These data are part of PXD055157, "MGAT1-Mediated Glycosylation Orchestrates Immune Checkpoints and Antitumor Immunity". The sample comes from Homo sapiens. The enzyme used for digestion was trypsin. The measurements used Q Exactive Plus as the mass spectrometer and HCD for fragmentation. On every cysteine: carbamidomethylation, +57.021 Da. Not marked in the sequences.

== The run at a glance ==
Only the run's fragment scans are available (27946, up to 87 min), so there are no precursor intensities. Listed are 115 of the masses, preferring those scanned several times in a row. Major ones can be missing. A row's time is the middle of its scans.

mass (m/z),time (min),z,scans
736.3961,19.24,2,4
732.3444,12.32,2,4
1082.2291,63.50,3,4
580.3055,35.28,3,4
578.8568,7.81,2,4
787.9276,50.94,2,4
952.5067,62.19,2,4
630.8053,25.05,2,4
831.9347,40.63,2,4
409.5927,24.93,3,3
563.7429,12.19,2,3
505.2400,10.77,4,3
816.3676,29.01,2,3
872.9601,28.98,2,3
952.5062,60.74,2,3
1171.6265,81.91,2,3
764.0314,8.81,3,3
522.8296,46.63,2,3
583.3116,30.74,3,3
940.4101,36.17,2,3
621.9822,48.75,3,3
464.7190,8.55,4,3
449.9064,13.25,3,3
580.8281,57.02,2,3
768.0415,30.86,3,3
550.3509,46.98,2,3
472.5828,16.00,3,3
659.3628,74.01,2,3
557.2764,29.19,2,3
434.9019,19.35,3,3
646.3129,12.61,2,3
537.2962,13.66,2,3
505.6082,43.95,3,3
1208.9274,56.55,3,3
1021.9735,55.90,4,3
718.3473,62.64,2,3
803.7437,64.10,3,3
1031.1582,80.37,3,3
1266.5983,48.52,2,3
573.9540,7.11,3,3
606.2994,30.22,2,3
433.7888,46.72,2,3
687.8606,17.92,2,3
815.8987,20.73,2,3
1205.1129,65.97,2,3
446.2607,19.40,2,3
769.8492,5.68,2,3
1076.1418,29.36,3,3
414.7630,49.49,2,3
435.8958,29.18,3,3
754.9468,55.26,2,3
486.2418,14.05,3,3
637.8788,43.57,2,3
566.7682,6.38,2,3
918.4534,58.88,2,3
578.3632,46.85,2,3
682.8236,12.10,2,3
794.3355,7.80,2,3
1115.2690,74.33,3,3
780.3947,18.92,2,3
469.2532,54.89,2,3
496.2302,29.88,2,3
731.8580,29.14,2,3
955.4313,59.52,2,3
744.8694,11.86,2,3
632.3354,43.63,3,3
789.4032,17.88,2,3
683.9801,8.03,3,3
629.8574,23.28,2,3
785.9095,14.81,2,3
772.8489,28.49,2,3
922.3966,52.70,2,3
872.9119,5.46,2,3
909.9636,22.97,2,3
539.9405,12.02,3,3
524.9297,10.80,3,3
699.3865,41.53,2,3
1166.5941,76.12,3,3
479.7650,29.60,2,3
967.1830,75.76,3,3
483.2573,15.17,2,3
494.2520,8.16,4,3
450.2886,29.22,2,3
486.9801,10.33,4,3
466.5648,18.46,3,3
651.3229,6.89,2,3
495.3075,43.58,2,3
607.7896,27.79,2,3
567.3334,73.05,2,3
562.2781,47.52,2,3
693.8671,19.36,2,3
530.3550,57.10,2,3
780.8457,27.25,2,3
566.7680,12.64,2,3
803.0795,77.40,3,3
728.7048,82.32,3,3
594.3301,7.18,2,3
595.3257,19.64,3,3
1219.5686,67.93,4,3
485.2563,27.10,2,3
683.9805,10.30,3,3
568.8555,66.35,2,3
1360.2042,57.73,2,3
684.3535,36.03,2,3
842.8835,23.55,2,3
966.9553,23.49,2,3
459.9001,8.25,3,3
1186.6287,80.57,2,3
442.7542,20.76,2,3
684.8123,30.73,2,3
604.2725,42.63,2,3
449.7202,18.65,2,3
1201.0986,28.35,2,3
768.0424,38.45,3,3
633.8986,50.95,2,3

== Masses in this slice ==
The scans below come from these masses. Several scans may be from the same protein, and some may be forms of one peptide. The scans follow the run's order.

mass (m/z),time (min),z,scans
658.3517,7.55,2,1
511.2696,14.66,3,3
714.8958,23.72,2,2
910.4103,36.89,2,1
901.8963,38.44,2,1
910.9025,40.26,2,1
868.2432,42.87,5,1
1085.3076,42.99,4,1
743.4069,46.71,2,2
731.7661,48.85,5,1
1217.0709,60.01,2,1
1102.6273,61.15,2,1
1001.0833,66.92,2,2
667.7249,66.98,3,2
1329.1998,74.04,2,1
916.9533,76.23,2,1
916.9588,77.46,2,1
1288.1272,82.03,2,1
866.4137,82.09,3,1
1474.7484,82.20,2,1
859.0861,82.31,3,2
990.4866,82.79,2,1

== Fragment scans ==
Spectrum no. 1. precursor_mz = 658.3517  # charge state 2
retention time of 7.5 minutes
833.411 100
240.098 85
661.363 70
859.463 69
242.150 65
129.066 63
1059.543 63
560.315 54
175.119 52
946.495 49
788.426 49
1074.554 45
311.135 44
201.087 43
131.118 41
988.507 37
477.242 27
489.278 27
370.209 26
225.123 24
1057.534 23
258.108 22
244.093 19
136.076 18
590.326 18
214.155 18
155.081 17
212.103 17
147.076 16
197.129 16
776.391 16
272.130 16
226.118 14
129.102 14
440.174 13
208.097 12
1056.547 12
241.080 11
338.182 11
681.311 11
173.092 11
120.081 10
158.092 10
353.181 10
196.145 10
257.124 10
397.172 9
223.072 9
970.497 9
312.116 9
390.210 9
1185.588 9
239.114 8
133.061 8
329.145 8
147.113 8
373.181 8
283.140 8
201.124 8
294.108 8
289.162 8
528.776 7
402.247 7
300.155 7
Interpreted peaks: 175.12 (y1 +R) | 390.21 (y3 +SQ) | 477.24 (y4 +S) | 590.33 (y5 +L) | 661.36 (y6 +A) | 776.39 (y7 +D) | 833.41 (y8 +G) | 946.50 (y9 +I) | 1074.55 (y10 +Q) | 242.15 (b2 +LQ) | 370.21 (b3 +Q) | 158.09 (y1-NH3) | 373.18 (y3-NH3) | 1056.55 (y10-H2O) | 1057.53 (y10-NH3) | 528.78 (y10-H2O 2+) | 1185.59 (y11-NH3) | 225.12 (b2-NH3) | 353.18 (b3-NH3) | 214.16 (a2) | 244.09 (int(GDA)) | 300.16 (int(DAL))
Putative peptide: LQQIGDALSSQR
Probability: 0.99
Protein: Alpha-1,3-mannosyl-glycoprotein 2-beta-N-acetylglucosaminyltransferase (MGAT1, P26572)

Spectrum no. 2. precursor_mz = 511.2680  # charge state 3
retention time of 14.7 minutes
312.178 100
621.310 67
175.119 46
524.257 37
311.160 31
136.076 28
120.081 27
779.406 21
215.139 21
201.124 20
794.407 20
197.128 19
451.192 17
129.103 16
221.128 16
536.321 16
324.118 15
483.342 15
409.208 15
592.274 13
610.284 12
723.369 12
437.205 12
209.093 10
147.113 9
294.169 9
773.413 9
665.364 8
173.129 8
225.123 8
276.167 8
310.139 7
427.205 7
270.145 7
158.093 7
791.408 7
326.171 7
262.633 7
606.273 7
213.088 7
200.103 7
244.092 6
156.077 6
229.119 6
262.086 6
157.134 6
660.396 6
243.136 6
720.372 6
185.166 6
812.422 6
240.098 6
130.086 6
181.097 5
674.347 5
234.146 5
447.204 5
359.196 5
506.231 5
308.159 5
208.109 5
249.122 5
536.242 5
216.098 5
Interpreted peaks: 175.12 (y1 +R) | 312.18 (y2 +H) | 427.21 (y3 +D) | 524.26 (y4 +P) | 262.63 (y4 2+) | 621.31 (y5 +P) | 311.16 (y5 2+) | 720.37 (y6 +V) | 791.41 (y7 +A) | 812.42 (b8) | 158.09 (y1-NH3) | 294.17 (y2-H2O) | 773.41 (y7-H2O) | 208.11 (b2-H2O) | 209.09 (b2-NH3) | 324.12 (b3-NH3) | 437.21 (b4-NH3) | 610.28 (b6-H2O) | 723.37 (b7-H2O) | 794.41 (b8-H2O) | 173.13 (int(LS-CO)) | 197.13 (int(VP)) | 201.12 (int(LS)) | 213.09 (int(PD)) | 229.12 (int(DL)) | 310.14 (int(PPD)) | 326.17 (int(PDL)) | 359.20 (int(SSIA)) | 409.21 (int(VPPD))
Putative peptide: QPDLSSIAVPPDHR
Probability: 0.99
Protein: Alpha-1,3-mannosyl-glycoprotein 2-beta-N-acetylglucosaminyltransferase (MGAT1, P26572)

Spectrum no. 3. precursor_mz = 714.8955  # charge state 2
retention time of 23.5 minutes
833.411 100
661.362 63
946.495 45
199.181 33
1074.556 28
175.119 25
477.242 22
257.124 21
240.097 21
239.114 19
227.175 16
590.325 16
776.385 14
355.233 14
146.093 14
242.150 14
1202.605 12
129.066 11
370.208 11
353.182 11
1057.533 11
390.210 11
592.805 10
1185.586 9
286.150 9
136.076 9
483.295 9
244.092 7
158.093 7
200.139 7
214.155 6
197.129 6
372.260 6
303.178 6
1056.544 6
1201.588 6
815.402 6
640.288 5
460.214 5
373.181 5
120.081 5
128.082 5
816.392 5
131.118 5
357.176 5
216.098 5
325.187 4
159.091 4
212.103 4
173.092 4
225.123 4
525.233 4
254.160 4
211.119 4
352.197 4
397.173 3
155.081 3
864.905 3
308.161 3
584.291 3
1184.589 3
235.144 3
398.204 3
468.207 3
Compared with scan 1, this peptide measures about 113.09 Da heavier. Shared peaks include scan 1's y3, y4, y5, y6, y7, y8, y9 and y10. Shifted by that mass: scan 1's b2 to 355.23 (b3 here), b3 to 483.30 (b4 here).
Interpreted peaks: 175.12 (y1 +R) | 303.18 (y2 +Q) | 390.21 (y3 +S) | 477.24 (y4 +S) | 590.33 (y5 +L) | 661.36 (y6 +A) | 776.39 (y7 +D) | 833.41 (y8 +G) | 946.50 (y9 +I) | 1074.56 (y10 +Q) | 1202.61 (y11 +Q) | 227.18 (b2 +LL) | 355.23 (b3 +Q) | 483.30 (b4 +Q) | 158.09 (y1-NH3) | 286.15 (y2-NH3) | 373.18 (y3-NH3) | 460.21 (y4-NH3) | 815.40 (y8-H2O) | 816.39 (y8-NH3) | 1056.54 (y10-H2O) | 1057.53 (y10-NH3) | 1185.59 (y11-NH3) | 592.81 (y11-H2O 2+) | 199.18 (a2) | 214.16 (int(LQ-CO)) | 216.10 (int(SQ)) | 242.15 (int(LQ)) | 244.09 (int(GDA)) | 257.12 (int(QQ)) | 357.18 (int(IGDA)) | 370.21 (int(LQQ))
Putative peptide: LLQQIGDALSSQR
Probability: 0.99
Protein: Alpha-1,3-mannosyl-glycoprotein 2-beta-N-acetylglucosaminyltransferase (MGAT1, P26572)

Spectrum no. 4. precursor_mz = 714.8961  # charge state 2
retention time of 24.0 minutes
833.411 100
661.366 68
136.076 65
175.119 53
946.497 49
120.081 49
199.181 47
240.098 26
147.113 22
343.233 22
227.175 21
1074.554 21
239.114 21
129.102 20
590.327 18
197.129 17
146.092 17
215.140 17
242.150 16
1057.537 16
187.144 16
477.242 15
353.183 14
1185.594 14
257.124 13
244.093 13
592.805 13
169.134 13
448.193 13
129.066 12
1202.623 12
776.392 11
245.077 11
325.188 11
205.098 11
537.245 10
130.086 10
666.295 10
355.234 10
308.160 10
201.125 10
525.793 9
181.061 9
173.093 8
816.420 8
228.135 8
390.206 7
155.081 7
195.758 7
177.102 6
The same precursor as scan 3. Recurring here: scan 3's y4, y5, y6, y7, y8, y9, y10 and y11.
Interpreted peaks: 175.12 (y1 +R) | 390.21 (y3 +SQ) | 477.24 (y4 +S) | 590.33 (y5 +L) | 661.37 (y6 +A) | 776.39 (y7 +D) | 833.41 (y8 +G) | 946.50 (y9 +I) | 1074.55 (y10 +Q) | 1202.62 (y11 +Q) | 227.18 (b2 +LL) | 355.23 (b3 +Q) | 1057.54 (y10-NH3) | 1185.59 (y11-NH3) | 592.81 (y11-H2O 2+) | 199.18 (a2) | 201.13 (int(LS)) | 242.15 (int(LQ)) | 244.09 (int(GDA)) | 257.12 (int(QQ))
Putative peptide: LLQQIGDALSSQR
Probability: 0.99
Protein: Alpha-1,3-mannosyl-glycoprotein 2-beta-N-acetylglucosaminyltransferase (MGAT1, P26572)

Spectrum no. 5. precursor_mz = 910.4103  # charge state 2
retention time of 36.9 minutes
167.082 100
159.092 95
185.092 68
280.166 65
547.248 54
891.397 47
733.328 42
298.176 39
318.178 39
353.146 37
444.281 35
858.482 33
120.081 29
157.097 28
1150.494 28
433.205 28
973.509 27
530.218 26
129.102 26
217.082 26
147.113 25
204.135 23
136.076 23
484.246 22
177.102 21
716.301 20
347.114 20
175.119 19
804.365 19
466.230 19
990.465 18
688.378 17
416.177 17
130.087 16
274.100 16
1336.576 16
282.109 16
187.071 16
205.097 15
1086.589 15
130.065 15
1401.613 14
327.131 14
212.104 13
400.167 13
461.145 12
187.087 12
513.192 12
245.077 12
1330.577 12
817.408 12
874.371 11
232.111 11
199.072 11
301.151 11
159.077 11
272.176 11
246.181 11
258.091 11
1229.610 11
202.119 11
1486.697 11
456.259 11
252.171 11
Interpreted peaks: 147.11 (y1 +K) | 204.14 (y2 +G) | 318.18 (y3 +N) | 433.21 (y4 +D) | 547.25 (y5 +N) | 733.33 (y6 +W) | 804.37 (y7 +A) | 891.40 (y8 +S) | 990.47 (y9 +V) | 1150.49 (y10 +C) | 1336.58 (y11 +W) | 187.07 (b2 +AD) | 484.25 (b5 +PSL) | 129.10 (y1-H2O) | 130.09 (y1-NH3) | 301.15 (y3-NH3) | 416.18 (y4-NH3) | 530.22 (y5-NH3) | 716.30 (y6-NH3) | 874.37 (y8-NH3) | 353.15 (b4-H2O) | 466.23 (b5-H2O) | 159.08 (a2) | 157.10 (int(PS-CO)) | 167.08 (int(PS-H2O)) | 185.09 (int(PS)) | 280.17 (int(PSL-H2O)) | 298.18 (int(PSL)) | 159.09 (imm(W))
Putative peptide: ADPSLWCVSAWNDNGK
Probability: 0.99
Protein: Alpha-1,3-mannosyl-glycoprotein 2-beta-N-acetylglucosaminyltransferase (MGAT1, P26572)

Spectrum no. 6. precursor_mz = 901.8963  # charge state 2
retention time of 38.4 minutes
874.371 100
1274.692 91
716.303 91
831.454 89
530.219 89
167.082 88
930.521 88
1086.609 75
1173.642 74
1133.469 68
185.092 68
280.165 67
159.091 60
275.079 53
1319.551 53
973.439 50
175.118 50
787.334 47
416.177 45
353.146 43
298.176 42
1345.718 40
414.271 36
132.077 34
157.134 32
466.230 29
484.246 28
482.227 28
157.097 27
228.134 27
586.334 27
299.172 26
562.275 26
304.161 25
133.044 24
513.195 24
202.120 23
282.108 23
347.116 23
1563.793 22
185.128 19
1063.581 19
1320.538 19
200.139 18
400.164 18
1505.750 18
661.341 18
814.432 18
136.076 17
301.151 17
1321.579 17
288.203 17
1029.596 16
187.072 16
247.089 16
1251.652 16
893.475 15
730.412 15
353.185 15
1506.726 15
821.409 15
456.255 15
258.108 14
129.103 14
Relative to scan 5, the neutral mass is about 17.03 Da lighter. The peaks in common include that scan's b2 and b5. Shifted by that mass: that scan's y3 to 301.15, y4 to 416.18, y5 to 530.22, y6 to 716.30, y7 to 787.33.
Interpreted peaks: 301.15 (y3 +N[Ammonia-loss]GK) | 416.18 (y4 +D) | 530.22 (y5 +N) | 716.30 (y6 +W) | 787.33 (y7 +A) | 874.37 (y8 +S) | 973.44 (y9 +V) | 1133.47 (y10 +C) | 1319.55 (y11 +W) | 187.07 (b2 +AD) | 484.25 (b5 +PSL) | 129.10 (y1-H2O) | 513.20 (y5-NH3) | 353.15 (b4-H2O) | 466.23 (b5-H2O) | 280.17 (int(PSL-H2O)) | 298.18 (int(PSL)) | 133.04 (imm(C(cam))) | 159.09 (imm(W))
Putative peptide: ADPSLWCVSAWNDN[Ammonia-loss]GK
Probability: 0.70
Protein: Alpha-1,3-mannosyl-glycoprotein 2-beta-N-acetylglucosaminyltransferase (MGAT1, P26572), if the peptide is right

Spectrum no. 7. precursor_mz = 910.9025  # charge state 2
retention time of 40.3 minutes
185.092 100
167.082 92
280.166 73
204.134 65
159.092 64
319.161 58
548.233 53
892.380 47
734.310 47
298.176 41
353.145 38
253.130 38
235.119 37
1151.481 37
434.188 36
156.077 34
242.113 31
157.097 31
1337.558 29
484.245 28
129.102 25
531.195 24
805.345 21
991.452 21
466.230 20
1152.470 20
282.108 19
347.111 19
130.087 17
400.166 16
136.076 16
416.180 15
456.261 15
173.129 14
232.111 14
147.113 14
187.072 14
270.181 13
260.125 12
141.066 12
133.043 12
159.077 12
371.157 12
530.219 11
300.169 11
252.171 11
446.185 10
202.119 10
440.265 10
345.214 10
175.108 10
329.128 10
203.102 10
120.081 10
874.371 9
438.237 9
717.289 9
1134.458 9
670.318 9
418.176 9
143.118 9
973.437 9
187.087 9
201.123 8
Relative to scan 5, this peptide measures about 0.98 Da heavier. Recurring here: scan 5's b2, b5, y1 and y2. Shifted by that mass: scan 5's y3 to 319.16, y4 to 434.19, y5 to 548.23, y6 to 734.31, y7 to 805.35.
Interpreted peaks: 147.11 (y1 +K) | 204.13 (y2 +G) | 319.16 (y3 +N[Deamidated]) | 434.19 (y4 +D) | 548.23 (y5 +N) | 734.31 (y6 +W) | 805.35 (y7 +A) | 892.38 (y8 +S) | 991.45 (y9 +V) | 1151.48 (y10 +C) | 1337.56 (y11 +W) | 187.07 (b2 +AD) | 371.16 (b4 +PS) | 484.25 (b5 +L) | 670.32 (b6 +W) | 129.10 (y1-H2O) | 130.09 (y1-NH3) | 416.18 (y4-H2O) | 530.22 (y5-H2O) | 717.29 (y6-NH3) | 874.37 (y8-H2O) | 973.44 (y9-H2O) | 1134.46 (y10-NH3) | 353.15 (b4-H2O) | 466.23 (b5-H2O) | 159.08 (a2) | 157.10 (int(PS-CO)) | 167.08 (int(PS-H2O)) | 173.13 (int(SL-CO)) | 185.09 (int(PS)) | 201.12 (int(SL)) | 280.17 (int(PSL-H2O)) | 298.18 (int(PSL)) | 300.17 (int(LW)) | 418.18 (int(CVSA)) | 446.19 (int(WCV)) | 133.04 (imm(C(cam))) | 159.09 (imm(W))
Putative peptide: ADPSLWCVSAWNDN[Deamidated]GK
Probability: 0.99
Protein: Alpha-1,3-mannosyl-glycoprotein 2-beta-N-acetylglucosaminyltransferase (MGAT1, P26572)

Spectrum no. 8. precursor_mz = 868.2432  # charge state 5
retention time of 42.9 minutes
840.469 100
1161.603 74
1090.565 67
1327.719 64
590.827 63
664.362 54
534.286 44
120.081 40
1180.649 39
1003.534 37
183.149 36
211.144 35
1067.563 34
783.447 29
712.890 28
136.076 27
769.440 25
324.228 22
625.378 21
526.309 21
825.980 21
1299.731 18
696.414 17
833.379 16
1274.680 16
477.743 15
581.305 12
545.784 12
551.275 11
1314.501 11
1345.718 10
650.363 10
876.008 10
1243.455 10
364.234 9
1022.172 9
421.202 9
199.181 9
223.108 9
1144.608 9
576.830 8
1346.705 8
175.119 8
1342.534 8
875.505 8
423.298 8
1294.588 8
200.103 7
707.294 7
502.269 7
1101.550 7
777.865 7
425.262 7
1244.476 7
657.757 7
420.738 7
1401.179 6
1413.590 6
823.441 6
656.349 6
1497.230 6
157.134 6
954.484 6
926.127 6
Interpreted peaks: 175.12 (y1 +R) | 425.26 (y3 +HI) | 526.31 (y4 +T) | 625.38 (y5 +V) | 696.41 (y6 +A) | 783.45 (y7 +S) | 840.47 (y8 +G) | 420.74 (y8 2+) | 1003.53 (y9 +Y) | 502.27 (y9 2+) | 1090.57 (y10 +S) | 545.78 (y10 2+) | 1161.60 (y11 +A) | 581.31 (y11 2+) | 1274.68 (y12 +I) | 1345.72 (y13 +A) | 823.44 (y16 2+ +TAQ) | 1294.59 (y24 2+) | 364.23 (b3 +LLH) | 1067.56 (b9) | 534.29 (b9 2+) | 1180.65 (b10 +L) | 590.83 (b10 2+) | 1327.72 (b11 +F) | 664.36 (b11 2+) | 712.89 (b12 2+ +P) | 825.98 (b14 2+ +II) | 875.51 (b15 2+ +V) | 1497.23 (y28-NH3 2+) | 199.18 (a2) | 183.15 (int(PI-CO)) | 200.10 (int(AQ)) | 211.14 (int(PI)) | 324.23 (int(PII)) | 423.30 (int(PIIV)) | 120.08 (imm(F)) | 136.08 (imm(Y)) | 876.01 (b15 2+ iso1)
Putative peptide: LLHYRPSAELFPIIVSQDCGHEETAQAIASYGSAVTHIR
Probability: 0.99
Protein: Alpha-1,3-mannosyl-glycoprotein 2-beta-N-acetylglucosaminyltransferase (MGAT1, P26572)

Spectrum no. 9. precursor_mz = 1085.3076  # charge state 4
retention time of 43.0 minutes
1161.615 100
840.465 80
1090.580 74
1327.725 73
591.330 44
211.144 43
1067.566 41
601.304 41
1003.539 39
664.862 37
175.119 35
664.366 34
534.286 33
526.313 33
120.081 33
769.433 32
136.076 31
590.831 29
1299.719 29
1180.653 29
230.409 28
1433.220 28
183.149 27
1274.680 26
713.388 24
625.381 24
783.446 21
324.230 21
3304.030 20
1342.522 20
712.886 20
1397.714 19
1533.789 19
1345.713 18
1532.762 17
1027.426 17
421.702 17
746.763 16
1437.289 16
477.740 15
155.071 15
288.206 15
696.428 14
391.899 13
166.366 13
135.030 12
Interpreted peaks: 175.12 (y1 +R) | 288.21 (y2 +I) | 526.31 (y4 +TH) | 625.38 (y5 +V) | 696.43 (y6 +A) | 783.45 (y7 +S) | 840.47 (y8 +G) | 1003.54 (y9 +Y) | 1090.58 (y10 +S) | 1161.62 (y11 +A) | 1274.68 (y12 +I) | 1345.71 (y13 +A) | 1067.57 (b9) | 534.29 (b9 2+) | 1180.65 (b10 +L) | 590.83 (b10 2+) | 1327.73 (b11 +F) | 664.37 (b11 2+) | 712.89 (b12 2+ +P) | 769.43 (b13 2+ +I) | 664.86 (y13-NH3 2+) | 1299.72 (a11) | 183.15 (int(PI-CO)) | 211.14 (int(PI)) | 324.23 (int(PII)) | 120.08 (imm(F)) | 136.08 (imm(Y)) | 591.33 (b10 2+ iso1) | 713.39 (b12 2+ iso1)
Putative peptide: LLHYRPSAELFPIIVSQDCGHEETAQAIASYGSAVTHIR as its M+1 isotope
Probability: 0.80
Alternatives: LLHYRPSAELFPIIVSQ[Deamidated]DCGHEETAQAIASYGSAVTHIR [0.05]
Protein: Alpha-1,3-mannosyl-glycoprotein 2-beta-N-acetylglucosaminyltransferase (MGAT1, P26572)

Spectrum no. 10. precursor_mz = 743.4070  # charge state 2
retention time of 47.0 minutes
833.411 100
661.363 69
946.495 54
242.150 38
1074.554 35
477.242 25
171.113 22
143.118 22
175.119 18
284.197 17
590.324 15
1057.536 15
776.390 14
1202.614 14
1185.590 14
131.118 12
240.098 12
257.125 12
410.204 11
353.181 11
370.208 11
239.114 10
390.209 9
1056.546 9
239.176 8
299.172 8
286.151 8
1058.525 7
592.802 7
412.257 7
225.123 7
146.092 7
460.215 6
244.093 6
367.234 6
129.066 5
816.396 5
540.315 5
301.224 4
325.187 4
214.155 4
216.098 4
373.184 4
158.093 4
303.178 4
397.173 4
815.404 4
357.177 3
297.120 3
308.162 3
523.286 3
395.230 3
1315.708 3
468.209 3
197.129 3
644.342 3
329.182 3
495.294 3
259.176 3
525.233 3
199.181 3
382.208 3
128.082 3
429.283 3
Against scan 4, this peptide measures about 57.02 Da heavier. Shared peaks include that scan's y4, y5, y6, y7, y8, y9, y10 and y11. Moved by the same mass: that scan's b2 to 284.20 (b3 here), b3 to 412.26 (b4 here).
Interpreted peaks: 175.12 (y1 +R) | 303.18 (y2 +Q) | 390.21 (y3 +S) | 477.24 (y4 +S) | 590.32 (y5 +L) | 661.36 (y6 +A) | 776.39 (y7 +D) | 833.41 (y8 +G) | 946.50 (y9 +I) | 1074.55 (y10 +Q) | 1202.61 (y11 +Q) | 1315.71 (y12 +L) | 171.11 (b2 +GL) | 284.20 (b3 +L) | 412.26 (b4 +Q) | 540.32 (b5 +Q) | 158.09 (y1-NH3) | 286.15 (y2-NH3) | 373.18 (y3-NH3) | 460.22 (y4-NH3) | 644.34 (y6-NH3) | 815.40 (y8-H2O) | 1056.55 (y10-H2O) | 1057.54 (y10-NH3) | 1185.59 (y11-NH3) | 592.80 (y11-H2O 2+) | 395.23 (b4-NH3) | 523.29 (b5-NH3) | 143.12 (a2) | 214.16 (int(LQ-CO)) | 216.10 (int(SQ)) | 242.15 (int(LQ)) | 244.09 (int(GDA)) | 257.13 (int(QQ)) | 299.17 (int(QIG)) | 357.18 (int(IGDA)) | 370.21 (int(LQQ))
Putative peptide: GLLQQIGDALSSQR
Probability: 0.99
Protein: Alpha-1,3-mannosyl-glycoprotein 2-beta-N-acetylglucosaminyltransferase (MGAT1, P26572)

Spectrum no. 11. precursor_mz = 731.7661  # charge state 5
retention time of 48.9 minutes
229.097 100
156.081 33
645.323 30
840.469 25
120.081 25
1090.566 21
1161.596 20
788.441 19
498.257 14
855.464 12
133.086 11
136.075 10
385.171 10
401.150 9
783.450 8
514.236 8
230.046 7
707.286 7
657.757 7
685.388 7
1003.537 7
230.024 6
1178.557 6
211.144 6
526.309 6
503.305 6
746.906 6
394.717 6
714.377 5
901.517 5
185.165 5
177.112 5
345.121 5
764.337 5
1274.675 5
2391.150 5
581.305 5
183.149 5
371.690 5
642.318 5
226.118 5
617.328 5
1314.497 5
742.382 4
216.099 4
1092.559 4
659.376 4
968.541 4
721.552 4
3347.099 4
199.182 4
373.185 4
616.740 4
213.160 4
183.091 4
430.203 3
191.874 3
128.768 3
Against scan 8, the neutral mass is about 682.39 Da lighter. The peaks in common include that scan's y4, y7, y8, y9, y10, y11, y11 2+ and y12. Moved by the same mass: that scan's b9 to 385.17 (b4 here), b10 to 498.26 (b5 here), b11 to 645.32 (b6 here).
Interpreted peaks: 526.31 (y4) | 783.45 (y7 +SAV) | 840.47 (y8 +G) | 1003.54 (y9 +Y) | 1090.57 (y10 +S) | 1161.60 (y11 +A) | 581.31 (y11 2+) | 1274.68 (y12 +I) | 385.17 (b4) | 498.26 (b5 +L) | 645.32 (b6 +F) | 742.38 (b7 +P) | 855.46 (b8 +I) | 968.54 (b9 +I) | 617.33 (a6) | 216.10 (int(GSA)) | 120.08 (imm(F)) | 136.08 (imm(Y))
Putative peptide: PSAELFPIIVSQDCGHEETAQAIASYGSAVTHIR
Probability: 0.90
Protein: Alpha-1,3-mannosyl-glycoprotein 2-beta-N-acetylglucosaminyltransferase (MGAT1, P26572)

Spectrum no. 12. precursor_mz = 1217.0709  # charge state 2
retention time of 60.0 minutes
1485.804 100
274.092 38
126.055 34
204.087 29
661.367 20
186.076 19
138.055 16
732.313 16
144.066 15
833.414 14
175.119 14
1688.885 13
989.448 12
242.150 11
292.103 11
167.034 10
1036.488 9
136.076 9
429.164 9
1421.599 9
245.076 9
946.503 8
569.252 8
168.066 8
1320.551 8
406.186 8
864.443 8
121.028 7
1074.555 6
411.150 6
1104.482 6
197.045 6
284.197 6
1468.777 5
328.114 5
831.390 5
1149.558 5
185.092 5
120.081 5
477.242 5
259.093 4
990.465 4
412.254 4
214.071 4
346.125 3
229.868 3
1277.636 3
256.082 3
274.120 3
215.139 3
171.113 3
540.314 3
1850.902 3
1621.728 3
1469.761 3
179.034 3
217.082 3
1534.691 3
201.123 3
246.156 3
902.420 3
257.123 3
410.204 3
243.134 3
Interpreted peaks: 175.12 (y1 +R) | 477.24 (y4 +SSQ) | 661.37 (y6 +AL) | 833.41 (y8 +GD) | 946.50 (y9 +I) | 1074.56 (y10 +Q) | 171.11 (b2 +GL) | 284.20 (b3 +L) | 412.25 (b4 +Q) | 540.31 (b5 +Q) | 138.06 (ox HexNAc fragment) | 144.07 (ox HexNAc fragment) | 168.07 (ox HexNAc-2H2O) | 186.08 (ox HexNAc-H2O) | 204.09 (ox HexNAc) | 274.09 (ox NeuAc-H2O) | 292.10 (ox NeuAc) | 1485.80 (Y0) | 1688.89 (Y1) | 201.12 (int(LS)) | 242.15 (int(LQ)) | 257.12 (int(QQ))
Putative peptide: GLLQQIGDALSSQR with O-linked sugar of composition HexNAc1Hex1NeuAc2 (+947.323 Da); the site is not settled
Probability: 0.90
Protein: Alpha-1,3-mannosyl-glycoprotein 2-beta-N-acetylglucosaminyltransferase (MGAT1, P26572)

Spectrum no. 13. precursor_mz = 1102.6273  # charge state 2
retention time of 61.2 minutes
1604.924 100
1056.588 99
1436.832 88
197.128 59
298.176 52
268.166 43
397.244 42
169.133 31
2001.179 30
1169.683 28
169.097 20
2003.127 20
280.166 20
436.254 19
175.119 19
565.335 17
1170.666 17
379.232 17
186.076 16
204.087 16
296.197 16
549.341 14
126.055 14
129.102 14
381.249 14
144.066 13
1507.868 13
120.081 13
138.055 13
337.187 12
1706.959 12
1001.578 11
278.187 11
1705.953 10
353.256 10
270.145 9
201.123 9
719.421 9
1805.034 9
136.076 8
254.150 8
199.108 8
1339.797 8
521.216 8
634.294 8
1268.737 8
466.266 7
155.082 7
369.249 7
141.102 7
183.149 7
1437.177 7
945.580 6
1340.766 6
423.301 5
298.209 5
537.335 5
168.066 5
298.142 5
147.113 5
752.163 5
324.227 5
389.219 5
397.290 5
Interpreted peaks: 175.12 (y1 +R) | 521.22 (y4 +ACD) | 634.29 (y5 +I) | 1056.59 (y9) | 1169.68 (y10 +I) | 1268.74 (y11 +V) | 1436.83 (y13 +PA) | 1507.87 (y14 +A) | 1604.92 (y15 +P) | 1705.95 (y16 +T) | 1805.03 (y17 +V) | 197.13 (b2 +VP) | 296.20 (b3 +V) | 397.24 (b4 +T) | 565.34 (b6 +PA) | 945.58 (b10) | 278.19 (b3-H2O) | 379.23 (b4-H2O) | 169.13 (a2) | 369.25 (a4) | 138.06 (ox HexNAc fragment) | 144.07 (ox HexNAc fragment) | 168.07 (ox HexNAc-2H2O) | 186.08 (ox HexNAc-H2O) | 204.09 (ox HexNAc) | 2001.18 (Y0) | 141.10 (int(PA-CO)) | 169.10 (int(PA)) | 199.11 (int(TP)) | 201.12 (int(VT)) | 268.17 (int(PAV)) | 270.15 (int(TPA)) | 280.17 (int(PVT-H2O)) | 298.18 (int(PVT)) | 324.23 (int(IPI)) | 337.19 (int(PAPA)) | 381.25 (int(PAVI)) | 436.25 (int(PAPAV)) | 466.27 (int(PVTPA)) | 549.34 (int(PAPAVI)) | 1706.96 (y16 iso1)
Putative peptide: VPVT[Glycan:O-HexNAc1]PAPAVIPILVIACDR
Probability: 0.90
Protein: Alpha-1,3-mannosyl-glycoprotein 2-beta-N-acetylglucosaminyltransferase (MGAT1, P26572)

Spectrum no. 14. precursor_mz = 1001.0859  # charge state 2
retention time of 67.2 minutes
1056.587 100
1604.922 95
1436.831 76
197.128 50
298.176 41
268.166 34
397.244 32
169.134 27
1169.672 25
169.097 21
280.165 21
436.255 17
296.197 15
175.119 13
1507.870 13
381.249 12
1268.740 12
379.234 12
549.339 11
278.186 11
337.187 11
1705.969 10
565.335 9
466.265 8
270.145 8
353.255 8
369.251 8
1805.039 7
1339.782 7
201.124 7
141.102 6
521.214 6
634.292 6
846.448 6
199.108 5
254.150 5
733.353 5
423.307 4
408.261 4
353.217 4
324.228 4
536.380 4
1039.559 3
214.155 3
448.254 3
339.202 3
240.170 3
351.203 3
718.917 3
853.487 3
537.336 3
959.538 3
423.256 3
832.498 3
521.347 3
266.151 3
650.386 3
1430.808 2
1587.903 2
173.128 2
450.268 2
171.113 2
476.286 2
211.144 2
Interpreted peaks: 175.12 (y1 +R) | 521.21 (y4 +ACD) | 634.29 (y5 +I) | 846.45 (y7 +LV) | 959.54 (y8 +I) | 1056.59 (y9 +P) | 1169.67 (y10 +I) | 1268.74 (y11 +V) | 1339.78 (y12 +A) | 1436.83 (y13 +P) | 718.92 (y13 2+) | 1507.87 (y14 +A) | 1604.92 (y15 +P) | 1705.97 (y16 +T) | 853.49 (y16 2+) | 1805.04 (y17 +V) | 197.13 (b2 +VP) | 296.20 (b3 +V) | 397.24 (b4 +T) | 565.34 (b6 +PA) | 832.50 (b9 +PAV) | 1039.56 (y9-NH3) | 1587.90 (y15-NH3) | 278.19 (b3-H2O) | 379.23 (b4-H2O) | 476.29 (b5-H2O) | 169.13 (a2) | 369.25 (a4) | 537.34 (a6) | 141.10 (int(PA-CO)) | 169.10 (int(PA)) | 171.11 (int(AV)) | 173.13 (int(VT-CO)) | 199.11 (int(TP)) | 201.12 (int(VT)) | 211.14 (int(IP)) | 266.15 (int(PAP)) | 268.17 (int(PAV)) | 270.15 (int(TPA)) | 280.17 (int(PVT-H2O)) | 298.18 (int(PVT)) | 324.23 (int(IPI)) | 337.19 (int(PAPA)) | 339.20 (int(APAV)) | 381.25 (int(PAVI)) | 436.26 (int(PAPAV)) | 466.27 (int(PVTPA)) | 536.38 (int(PILVI)) | 549.34 (int(PAPAVI))
Putative peptide: VPVTPAPAVIPILVIACDR
Probability: 0.99
Protein: Alpha-1,3-mannosyl-glycoprotein 2-beta-N-acetylglucosaminyltransferase (MGAT1, P26572)

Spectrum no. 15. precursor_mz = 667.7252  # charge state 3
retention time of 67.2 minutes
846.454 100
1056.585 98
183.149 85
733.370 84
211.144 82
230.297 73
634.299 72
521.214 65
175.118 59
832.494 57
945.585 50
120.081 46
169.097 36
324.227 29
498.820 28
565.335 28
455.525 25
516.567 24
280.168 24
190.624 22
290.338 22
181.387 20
The same neutral mass as scan 14, at another charge and at about the same time. Shared peaks include that scan's b6, b9, y1, y4, y5, y7 and y9.
Interpreted peaks: 175.12 (y1 +R) | 521.21 (y4 +ACD) | 634.30 (y5 +I) | 733.37 (y6 +V) | 846.45 (y7 +L) | 1056.59 (y9 +PI) | 565.34 (b6) | 832.49 (b9 +PAV) | 945.59 (b10 +I) | 169.10 (int(PA)) | 183.15 (int(IP-CO)) | 211.14 (int(IP)) | 324.23 (int(IPI))
Putative peptide: VPVTPAPAVIPILVIACDR
Probability: 0.90
Protein: Alpha-1,3-mannosyl-glycoprotein 2-beta-N-acetylglucosaminyltransferase (MGAT1, P26572)

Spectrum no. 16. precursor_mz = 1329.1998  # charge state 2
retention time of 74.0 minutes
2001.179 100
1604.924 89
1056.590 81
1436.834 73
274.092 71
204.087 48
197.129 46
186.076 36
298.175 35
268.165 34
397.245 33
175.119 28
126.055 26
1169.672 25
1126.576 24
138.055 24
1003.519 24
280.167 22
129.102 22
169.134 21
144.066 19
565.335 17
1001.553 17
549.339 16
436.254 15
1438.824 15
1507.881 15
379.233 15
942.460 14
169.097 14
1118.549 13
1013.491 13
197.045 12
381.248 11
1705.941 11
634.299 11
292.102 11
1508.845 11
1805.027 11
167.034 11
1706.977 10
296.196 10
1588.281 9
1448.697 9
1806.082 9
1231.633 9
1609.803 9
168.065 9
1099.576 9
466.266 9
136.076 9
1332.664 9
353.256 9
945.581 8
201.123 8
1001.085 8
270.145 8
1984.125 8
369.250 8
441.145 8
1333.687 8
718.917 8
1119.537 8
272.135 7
Interpreted peaks: 175.12 (y1 +R) | 634.30 (y5) | 1056.59 (y9) | 1169.67 (y10 +I) | 1436.83 (y13 +PAV) | 718.92 (y13 2+) | 1507.88 (y14 +A) | 1604.92 (y15 +P) | 1805.03 (y17 +VT) | 197.13 (b2 +VP) | 296.20 (b3 +V) | 397.25 (b4 +T) | 565.34 (b6 +PA) | 945.58 (b10) | 272.14 (y2-H2O) | 379.23 (b4-H2O) | 169.13 (a2) | 369.25 (a4) | 138.06 (ox HexNAc fragment) | 144.07 (ox HexNAc fragment) | 168.07 (ox HexNAc-2H2O) | 186.08 (ox HexNAc-H2O) | 204.09 (ox HexNAc) | 274.09 (ox NeuAc-H2O) | 292.10 (ox NeuAc) | 1001.09 (Y0 2+) | 169.10 (int(PA)) | 201.12 (int(VT)) | 268.17 (int(PAV)) | 270.15 (int(TPA)) | 280.17 (int(PVT-H2O)) | 298.18 (int(PVT)) | 381.25 (int(PAVI)) | 436.25 (int(PAPAV)) | 466.27 (int(PVTPA)) | 549.34 (int(PAPAVI))
Putative peptide: VPVT[Glycan:O-HexNAc1Hex1NeuAc1]PAPAVIPILVIACDR
Probability: 0.90
Protein: Alpha-1,3-mannosyl-glycoprotein 2-beta-N-acetylglucosaminyltransferase (MGAT1, P26572)

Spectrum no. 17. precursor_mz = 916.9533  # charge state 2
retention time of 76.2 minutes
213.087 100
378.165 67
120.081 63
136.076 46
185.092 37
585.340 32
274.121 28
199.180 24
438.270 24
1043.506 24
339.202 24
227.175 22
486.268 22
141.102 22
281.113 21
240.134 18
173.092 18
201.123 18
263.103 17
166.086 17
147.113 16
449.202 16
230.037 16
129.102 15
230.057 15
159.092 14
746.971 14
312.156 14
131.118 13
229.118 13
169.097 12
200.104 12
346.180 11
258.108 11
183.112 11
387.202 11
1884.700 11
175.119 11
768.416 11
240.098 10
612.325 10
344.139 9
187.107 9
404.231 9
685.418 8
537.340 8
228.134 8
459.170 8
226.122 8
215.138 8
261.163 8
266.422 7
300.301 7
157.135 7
Interpreted peaks: 166.09 (y1 +F) | 281.11 (y2 +D) | 378.17 (y3 +P) | 449.20 (y4 +A) | 387.20 (b4) | 486.27 (b5 +V) | 585.34 (b6 +V) | 1043.51 (b10) | 263.10 (y2-H2O) | 240.13 (int(PAA)) | 339.20 (int(PAAV)) | 438.27 (int(PAAVV)) | 459.17 (int(VEDD)) | 537.34 (int(PAAVVV)) | 120.08 (imm(F))
Putative peptide: FPAAVVVEDDLEVAPDF
Probability: 0.99
Protein: Alpha-1,3-mannosyl-glycoprotein 2-beta-N-acetylglucosaminyltransferase (MGAT1, P26572)

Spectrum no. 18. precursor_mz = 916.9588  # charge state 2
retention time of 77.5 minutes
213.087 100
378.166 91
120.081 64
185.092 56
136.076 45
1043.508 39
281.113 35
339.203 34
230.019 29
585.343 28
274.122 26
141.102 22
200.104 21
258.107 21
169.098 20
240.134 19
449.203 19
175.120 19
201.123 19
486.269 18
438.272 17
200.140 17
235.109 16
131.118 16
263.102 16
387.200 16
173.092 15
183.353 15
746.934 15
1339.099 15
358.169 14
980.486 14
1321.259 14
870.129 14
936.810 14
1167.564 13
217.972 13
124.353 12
Same precursor as scan 17. Recurring here: scan 17's b4, b5, b6, b10, y2, y3 and y4.
Interpreted peaks: 281.11 (y2 +DF) | 378.17 (y3 +P) | 449.20 (y4 +A) | 387.20 (b4) | 486.27 (b5 +V) | 585.34 (b6 +V) | 1043.51 (b10) | 263.10 (y2-H2O) | 240.13 (int(PAA)) | 339.20 (int(PAAV)) | 438.27 (int(PAAVV)) | 120.08 (imm(F))
Putative peptide: FPAAVVVEDDLEVAPDF
Probability: 0.90
Protein: Alpha-1,3-mannosyl-glycoprotein 2-beta-N-acetylglucosaminyltransferase (MGAT1, P26572)

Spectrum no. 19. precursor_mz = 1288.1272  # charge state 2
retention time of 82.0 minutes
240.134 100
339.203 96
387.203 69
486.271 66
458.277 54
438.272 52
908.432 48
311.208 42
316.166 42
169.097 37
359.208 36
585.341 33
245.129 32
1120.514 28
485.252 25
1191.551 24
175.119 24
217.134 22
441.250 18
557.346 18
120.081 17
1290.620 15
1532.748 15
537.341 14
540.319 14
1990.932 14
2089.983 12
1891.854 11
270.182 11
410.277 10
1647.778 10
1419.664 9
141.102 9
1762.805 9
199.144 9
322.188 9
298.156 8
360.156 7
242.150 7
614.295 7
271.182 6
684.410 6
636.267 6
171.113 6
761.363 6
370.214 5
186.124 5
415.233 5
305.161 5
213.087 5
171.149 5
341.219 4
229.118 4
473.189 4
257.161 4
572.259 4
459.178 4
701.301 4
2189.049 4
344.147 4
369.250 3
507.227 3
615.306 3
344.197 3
Against scan 18, the neutral mass is about 742.34 Da heavier. The peaks in common include scan 18's b4, b5 and b6. Moved by the same mass: that scan's y3 to 1120.51 (y8 here), y4 to 1191.55 (y9 here).
Interpreted peaks: 175.12 (y1 +R) | 322.19 (y2 +F) | 485.25 (y3 +Y) | 614.30 (y4 +E) | 761.36 (y5 +F) | 908.43 (y6 +F) | 1120.51 (y8 +PD) | 1191.55 (y9 +A) | 1290.62 (y10 +V) | 1419.66 (y11 +E) | 1532.75 (y12 +L) | 1647.78 (y13 +D) | 1762.81 (y14 +D) | 1891.85 (y15 +E) | 2089.98 (y17 +VV) | 2189.05 (y18 +V) | 245.13 (b2 +FP) | 316.17 (b3 +A) | 387.20 (b4 +A) | 486.27 (b5 +V) | 585.34 (b6 +V) | 684.41 (b7 +V) | 305.16 (y2-NH3) | 298.16 (b3-H2O) | 217.13 (a2) | 359.21 (a4) | 458.28 (a5) | 557.35 (a6) | 141.10 (int(PA-CO)) | 169.10 (int(PA)) | 171.11 (int(AV)) | 171.15 (int(VV-CO)) | 199.14 (int(VV)) | 213.09 (int(PD)) | 229.12 (int(VE)) | 240.13 (int(PAA)) | 242.15 (int(AAV)) | 270.18 (int(AVV)) | 339.20 (int(PAAV)) | 341.22 (int(AAVV)) | 344.15 (int(VED)) | 360.16 (int(PDF)) | 369.25 (int(AVVV)) | 438.27 (int(PAAVV)) | 473.19 (int(EDDL)) | 507.23 (int(PDFF)) | 537.34 (int(PAAVVV)) | 636.27 (int(PDFFE)) | 120.08 (imm(F))
Putative peptide: FPAAVVVEDDLEVAPDFFEYFR
Probability: 0.99
Protein: Alpha-1,3-mannosyl-glycoprotein 2-beta-N-acetylglucosaminyltransferase (MGAT1, P26572)

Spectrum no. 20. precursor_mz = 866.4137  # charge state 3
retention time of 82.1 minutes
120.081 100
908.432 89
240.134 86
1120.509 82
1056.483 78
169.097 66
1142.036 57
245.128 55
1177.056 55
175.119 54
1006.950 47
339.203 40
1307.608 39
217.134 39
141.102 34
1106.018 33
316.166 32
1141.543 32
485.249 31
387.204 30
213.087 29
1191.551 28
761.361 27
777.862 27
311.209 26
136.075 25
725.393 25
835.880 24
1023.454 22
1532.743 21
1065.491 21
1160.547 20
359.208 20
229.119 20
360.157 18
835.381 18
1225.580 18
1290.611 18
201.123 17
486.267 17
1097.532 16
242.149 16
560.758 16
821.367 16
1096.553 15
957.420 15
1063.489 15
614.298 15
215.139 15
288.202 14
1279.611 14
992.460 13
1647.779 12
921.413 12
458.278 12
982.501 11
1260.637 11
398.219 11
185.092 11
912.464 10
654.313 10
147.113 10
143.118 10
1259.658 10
Against scan 19, the neutral mass is about 21.98 Da heavier. The peaks in common include that scan's y3, y4, y5, y6, y8, y9, y10 and y12.
Interpreted peaks: 175.12 (y1 +R) | 485.25 (y3 +YF) | 614.30 (y4 +E) | 761.36 (y5 +F) | 908.43 (y6 +F) | 1023.45 (y7 +D) | 1120.51 (y8 +P) | 560.76 (y8 2+) | 1191.55 (y9 +A) | 1290.61 (y10 +V) | 1532.74 (y12 +LE) | 835.38 (y13 2+ +D[Cation:Na]) | 957.42 (y15 2+ +ED) | 1006.95 (y16 2+ +V) | 1056.48 (y17 2+ +V) | 1106.02 (y18 2+ +V) | 1141.54 (y19 2+ +A) | 1177.06 (y20 2+ +A) | 1225.58 (y21 2+ +P) | 245.13 (b2 +FP) | 316.17 (b3 +A) | 387.20 (b4 +A) | 486.27 (b5 +V) | 1065.49 (b10) | 1307.61 (b12 +LE) | 1160.55 (b11-H2O) | 217.13 (a2) | 359.21 (a4) | 458.28 (a5) | 141.10 (int(PA-CO)) | 169.10 (int(PA)) | 185.09 (int(PD-CO)) | 201.12 (int(VE-CO)) | 213.09 (int(PD)) | 229.12 (int(VE)) | 240.13 (int(PAA)) | 242.15 (int(AAV)) | 339.20 (int(PAAV)) | 360.16 (int(PDF)) | 120.08 (imm(F)) | 136.08 (imm(Y)) | 835.88 (y13 2+ iso1) | 1142.04 (y19 2+ iso1)
Putative peptide: FPAAVVVEDDLEVAPDFFEYFR with a sodium ion in place of a proton (+21.982 Da) (unlocalised)
Probability: 0.90
Protein: Alpha-1,3-mannosyl-glycoprotein 2-beta-N-acetylglucosaminyltransferase (MGAT1, P26572)

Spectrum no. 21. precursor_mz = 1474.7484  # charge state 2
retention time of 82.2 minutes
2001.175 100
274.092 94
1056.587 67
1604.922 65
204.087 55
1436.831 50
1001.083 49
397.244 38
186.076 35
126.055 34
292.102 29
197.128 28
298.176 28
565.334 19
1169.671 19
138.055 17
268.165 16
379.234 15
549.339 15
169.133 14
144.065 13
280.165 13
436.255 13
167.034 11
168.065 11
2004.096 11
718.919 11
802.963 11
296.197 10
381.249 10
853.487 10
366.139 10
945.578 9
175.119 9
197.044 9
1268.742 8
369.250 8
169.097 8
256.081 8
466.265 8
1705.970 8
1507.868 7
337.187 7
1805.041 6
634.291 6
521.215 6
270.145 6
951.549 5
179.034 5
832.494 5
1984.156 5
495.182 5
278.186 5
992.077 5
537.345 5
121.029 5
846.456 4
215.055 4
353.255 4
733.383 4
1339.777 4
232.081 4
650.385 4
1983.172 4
Interpreted peaks: 175.12 (y1 +R) | 521.22 (y4 +ACD) | 846.46 (y7 +LVI) | 1056.59 (y9 +PI) | 1169.67 (y10 +I) | 1268.74 (y11 +V) | 1339.78 (y12 +A) | 1436.83 (y13 +P) | 718.92 (y13 2+) | 1507.87 (y14 +A) | 1604.92 (y15 +P) | 802.96 (y15 2+) | 1705.97 (y16 +T) | 853.49 (y16 2+) | 1805.04 (y17 +V) | 951.55 (y18 2+ +P) | 197.13 (b2 +VP) | 296.20 (b3 +V) | 397.24 (b4 +T) | 565.33 (b6 +PA) | 832.49 (b9 +PAV) | 945.58 (b10 +I) | 278.19 (b3-H2O) | 379.23 (b4-H2O) | 169.13 (a2) | 369.25 (a4) | 138.06 (ox HexNAc fragment) | 144.07 (ox HexNAc fragment) | 168.07 (ox HexNAc-2H2O) | 186.08 (ox HexNAc-H2O) | 204.09 (ox HexNAc) | 274.09 (ox NeuAc-H2O) | 292.10 (ox NeuAc) | 366.14 (ox HexHexNAc) | 1001.08 (Y0 2+) | 2001.18 (Y0) | 169.10 (int(PA)) | 268.17 (int(PAV)) | 270.15 (int(TPA)) | 280.17 (int(PVT-H2O)) | 298.18 (int(PVT)) | 337.19 (int(PAPA)) | 381.25 (int(PAVI)) | 436.26 (int(PAPAV)) | 466.27 (int(PVTPA)) | 549.34 (int(PAPAVI))
Putative peptide: VPVT[Glycan:O-HexNAc1Hex1NeuAc2]PAPAVIPILVIACDR
Probability: 0.90
Protein: Alpha-1,3-mannosyl-glycoprotein 2-beta-N-acetylglucosaminyltransferase (MGAT1, P26572)

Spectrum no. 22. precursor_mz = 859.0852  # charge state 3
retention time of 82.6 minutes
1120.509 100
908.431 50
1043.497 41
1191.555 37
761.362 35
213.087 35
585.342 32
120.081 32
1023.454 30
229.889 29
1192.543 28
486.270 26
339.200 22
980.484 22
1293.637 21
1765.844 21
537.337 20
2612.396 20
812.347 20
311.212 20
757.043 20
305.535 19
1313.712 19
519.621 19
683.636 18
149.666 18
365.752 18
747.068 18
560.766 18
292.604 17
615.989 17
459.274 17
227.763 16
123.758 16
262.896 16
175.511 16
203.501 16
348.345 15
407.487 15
Same neutral mass as scan 19, in a different charge state. Recurring here: scan 19's b5, b6, y5, y6, y8 and y9.
Interpreted peaks: 761.36 (y5) | 908.43 (y6 +F) | 1023.45 (y7 +D) | 1120.51 (y8 +P) | 560.77 (y8 2+) | 1191.56 (y9 +A) | 486.27 (b5) | 585.34 (b6 +V) | 1043.50 (b10) | 213.09 (int(PD)) | 339.20 (int(PAAV)) | 537.34 (int(PAAVVV)) | 120.08 (imm(F))
Putative peptide: FPAAVVVEDDLEVAPDFFEYFR
Probability: 0.90
Protein: Alpha-1,3-mannosyl-glycoprotein 2-beta-N-acetylglucosaminyltransferase (MGAT1, P26572)

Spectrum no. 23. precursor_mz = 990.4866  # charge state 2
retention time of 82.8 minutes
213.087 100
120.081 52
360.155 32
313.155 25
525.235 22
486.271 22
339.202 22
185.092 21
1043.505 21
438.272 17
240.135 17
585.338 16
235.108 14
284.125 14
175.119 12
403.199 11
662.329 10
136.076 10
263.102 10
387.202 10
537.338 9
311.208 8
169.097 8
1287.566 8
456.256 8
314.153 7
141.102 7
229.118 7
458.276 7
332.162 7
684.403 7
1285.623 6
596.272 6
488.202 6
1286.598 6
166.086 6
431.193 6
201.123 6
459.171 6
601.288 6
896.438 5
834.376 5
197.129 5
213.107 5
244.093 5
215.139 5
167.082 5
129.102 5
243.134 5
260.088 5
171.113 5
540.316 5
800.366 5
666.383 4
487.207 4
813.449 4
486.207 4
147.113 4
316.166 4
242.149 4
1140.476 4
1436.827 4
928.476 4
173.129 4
Compared with scan 18, this peptide measures about 147.06 Da heavier. Recurring here: that scan's b4, b5, b6 and b10. Shifted by that mass: scan 18's y4 to 596.27 (y5 here).
Interpreted peaks: 166.09 (y1 +F) | 313.16 (y2 +F) | 525.24 (y4 +PD) | 596.27 (y5 +A) | 316.17 (b3 +FPA) | 387.20 (b4 +A) | 486.27 (b5 +V) | 585.34 (b6 +V) | 684.40 (b7 +V) | 813.45 (b8 +E) | 928.48 (b9 +D) | 1043.51 (b10 +D) | 1285.62 (b12 +LE) | 458.28 (a5) | 240.14 (int(PAA)) | 242.15 (int(AAV)) | 284.13 (int(APD)) | 339.20 (int(PAAV)) | 360.16 (int(PDF)) | 431.19 (int(APDF)) | 438.27 (int(PAAVV)) | 459.17 (int(VEDD)) | 537.34 (int(PAAVVV)) | 120.08 (imm(F))
Putative peptide: FPAAVVVEDDLEVAPDFF
Probability: 0.99
Protein: Alpha-1,3-mannosyl-glycoprotein 2-beta-N-acetylglucosaminyltransferase (MGAT1, P26572)

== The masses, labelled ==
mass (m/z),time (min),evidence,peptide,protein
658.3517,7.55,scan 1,LQQIGDALSSQR,MGAT1
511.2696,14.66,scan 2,QPDLSSIAVPPDHR,MGAT1
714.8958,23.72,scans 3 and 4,LLQQIGDALSSQR,MGAT1
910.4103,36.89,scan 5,ADPSLWCVSAWNDNGK,MGAT1
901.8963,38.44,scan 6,ADPSLWCVSAWNDN[Ammonia-loss]GK (uncertain),"MGAT1, if the peptide is right"
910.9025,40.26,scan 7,ADPSLWCVSAWNDN[Deamidated]GK,MGAT1
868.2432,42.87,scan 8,LLHYRPSAELFPIIVSQDCGHEETAQAIASYGSAVTHIR,MGAT1
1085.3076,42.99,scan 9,LLHYRPSAELFPIIVSQDCGHEETAQAIASYGSAVTHIR as its M+1 isotope (uncertain),MGAT1
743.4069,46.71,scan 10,GLLQQIGDALSSQR,MGAT1
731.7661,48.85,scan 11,PSAELFPIIVSQDCGHEETAQAIASYGSAVTHIR,MGAT1
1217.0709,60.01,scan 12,"GLLQQIGDALSSQR plus O-linked sugar of composition HexNAc1Hex1NeuAc2 (+947.323 Da), site not determined",MGAT1
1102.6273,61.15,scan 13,VPVT[Glycan:O-HexNAc1]PAPAVIPILVIACDR,MGAT1
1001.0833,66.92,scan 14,VPVTPAPAVIPILVIACDR,MGAT1
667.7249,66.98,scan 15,VPVTPAPAVIPILVIACDR,MGAT1
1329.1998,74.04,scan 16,VPVT[Glycan:O-HexNAc1Hex1NeuAc1]PAPAVIPILVIACDR,MGAT1
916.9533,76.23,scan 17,FPAAVVVEDDLEVAPDF,MGAT1
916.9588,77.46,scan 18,FPAAVVVEDDLEVAPDF,MGAT1
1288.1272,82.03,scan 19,FPAAVVVEDDLEVAPDFFEYFR,MGAT1
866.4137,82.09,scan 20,FPAAVVVEDDLEVAPDFFEYFR with a sodium ion in place of a proton (+21.982 Da) (unlocalised),MGAT1
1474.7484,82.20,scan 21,VPVT[Glycan:O-HexNAc1Hex1NeuAc2]PAPAVIPILVIACDR,MGAT1
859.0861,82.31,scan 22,FPAAVVVEDDLEVAPDFFEYFR,MGAT1
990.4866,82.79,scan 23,FPAAVVVEDDLEVAPDFF,MGAT1

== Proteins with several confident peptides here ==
- Scans 1, 2, 3, 4, 5, 7, 8, 9, 10, 11, 12, 13, 14, 15, 16, 17, 18, 19, 20, 21, 22 and 23: 11 peptides of Alpha-1,3-mannosyl-glycoprotein 2-beta-N-acetylglucosaminyltransferase (MGAT1, P26572). These scans cover residues 70-83, 97-115, 125-177, 202-223 and 231-246 of its 445 residues. Scan 6 may belong here too.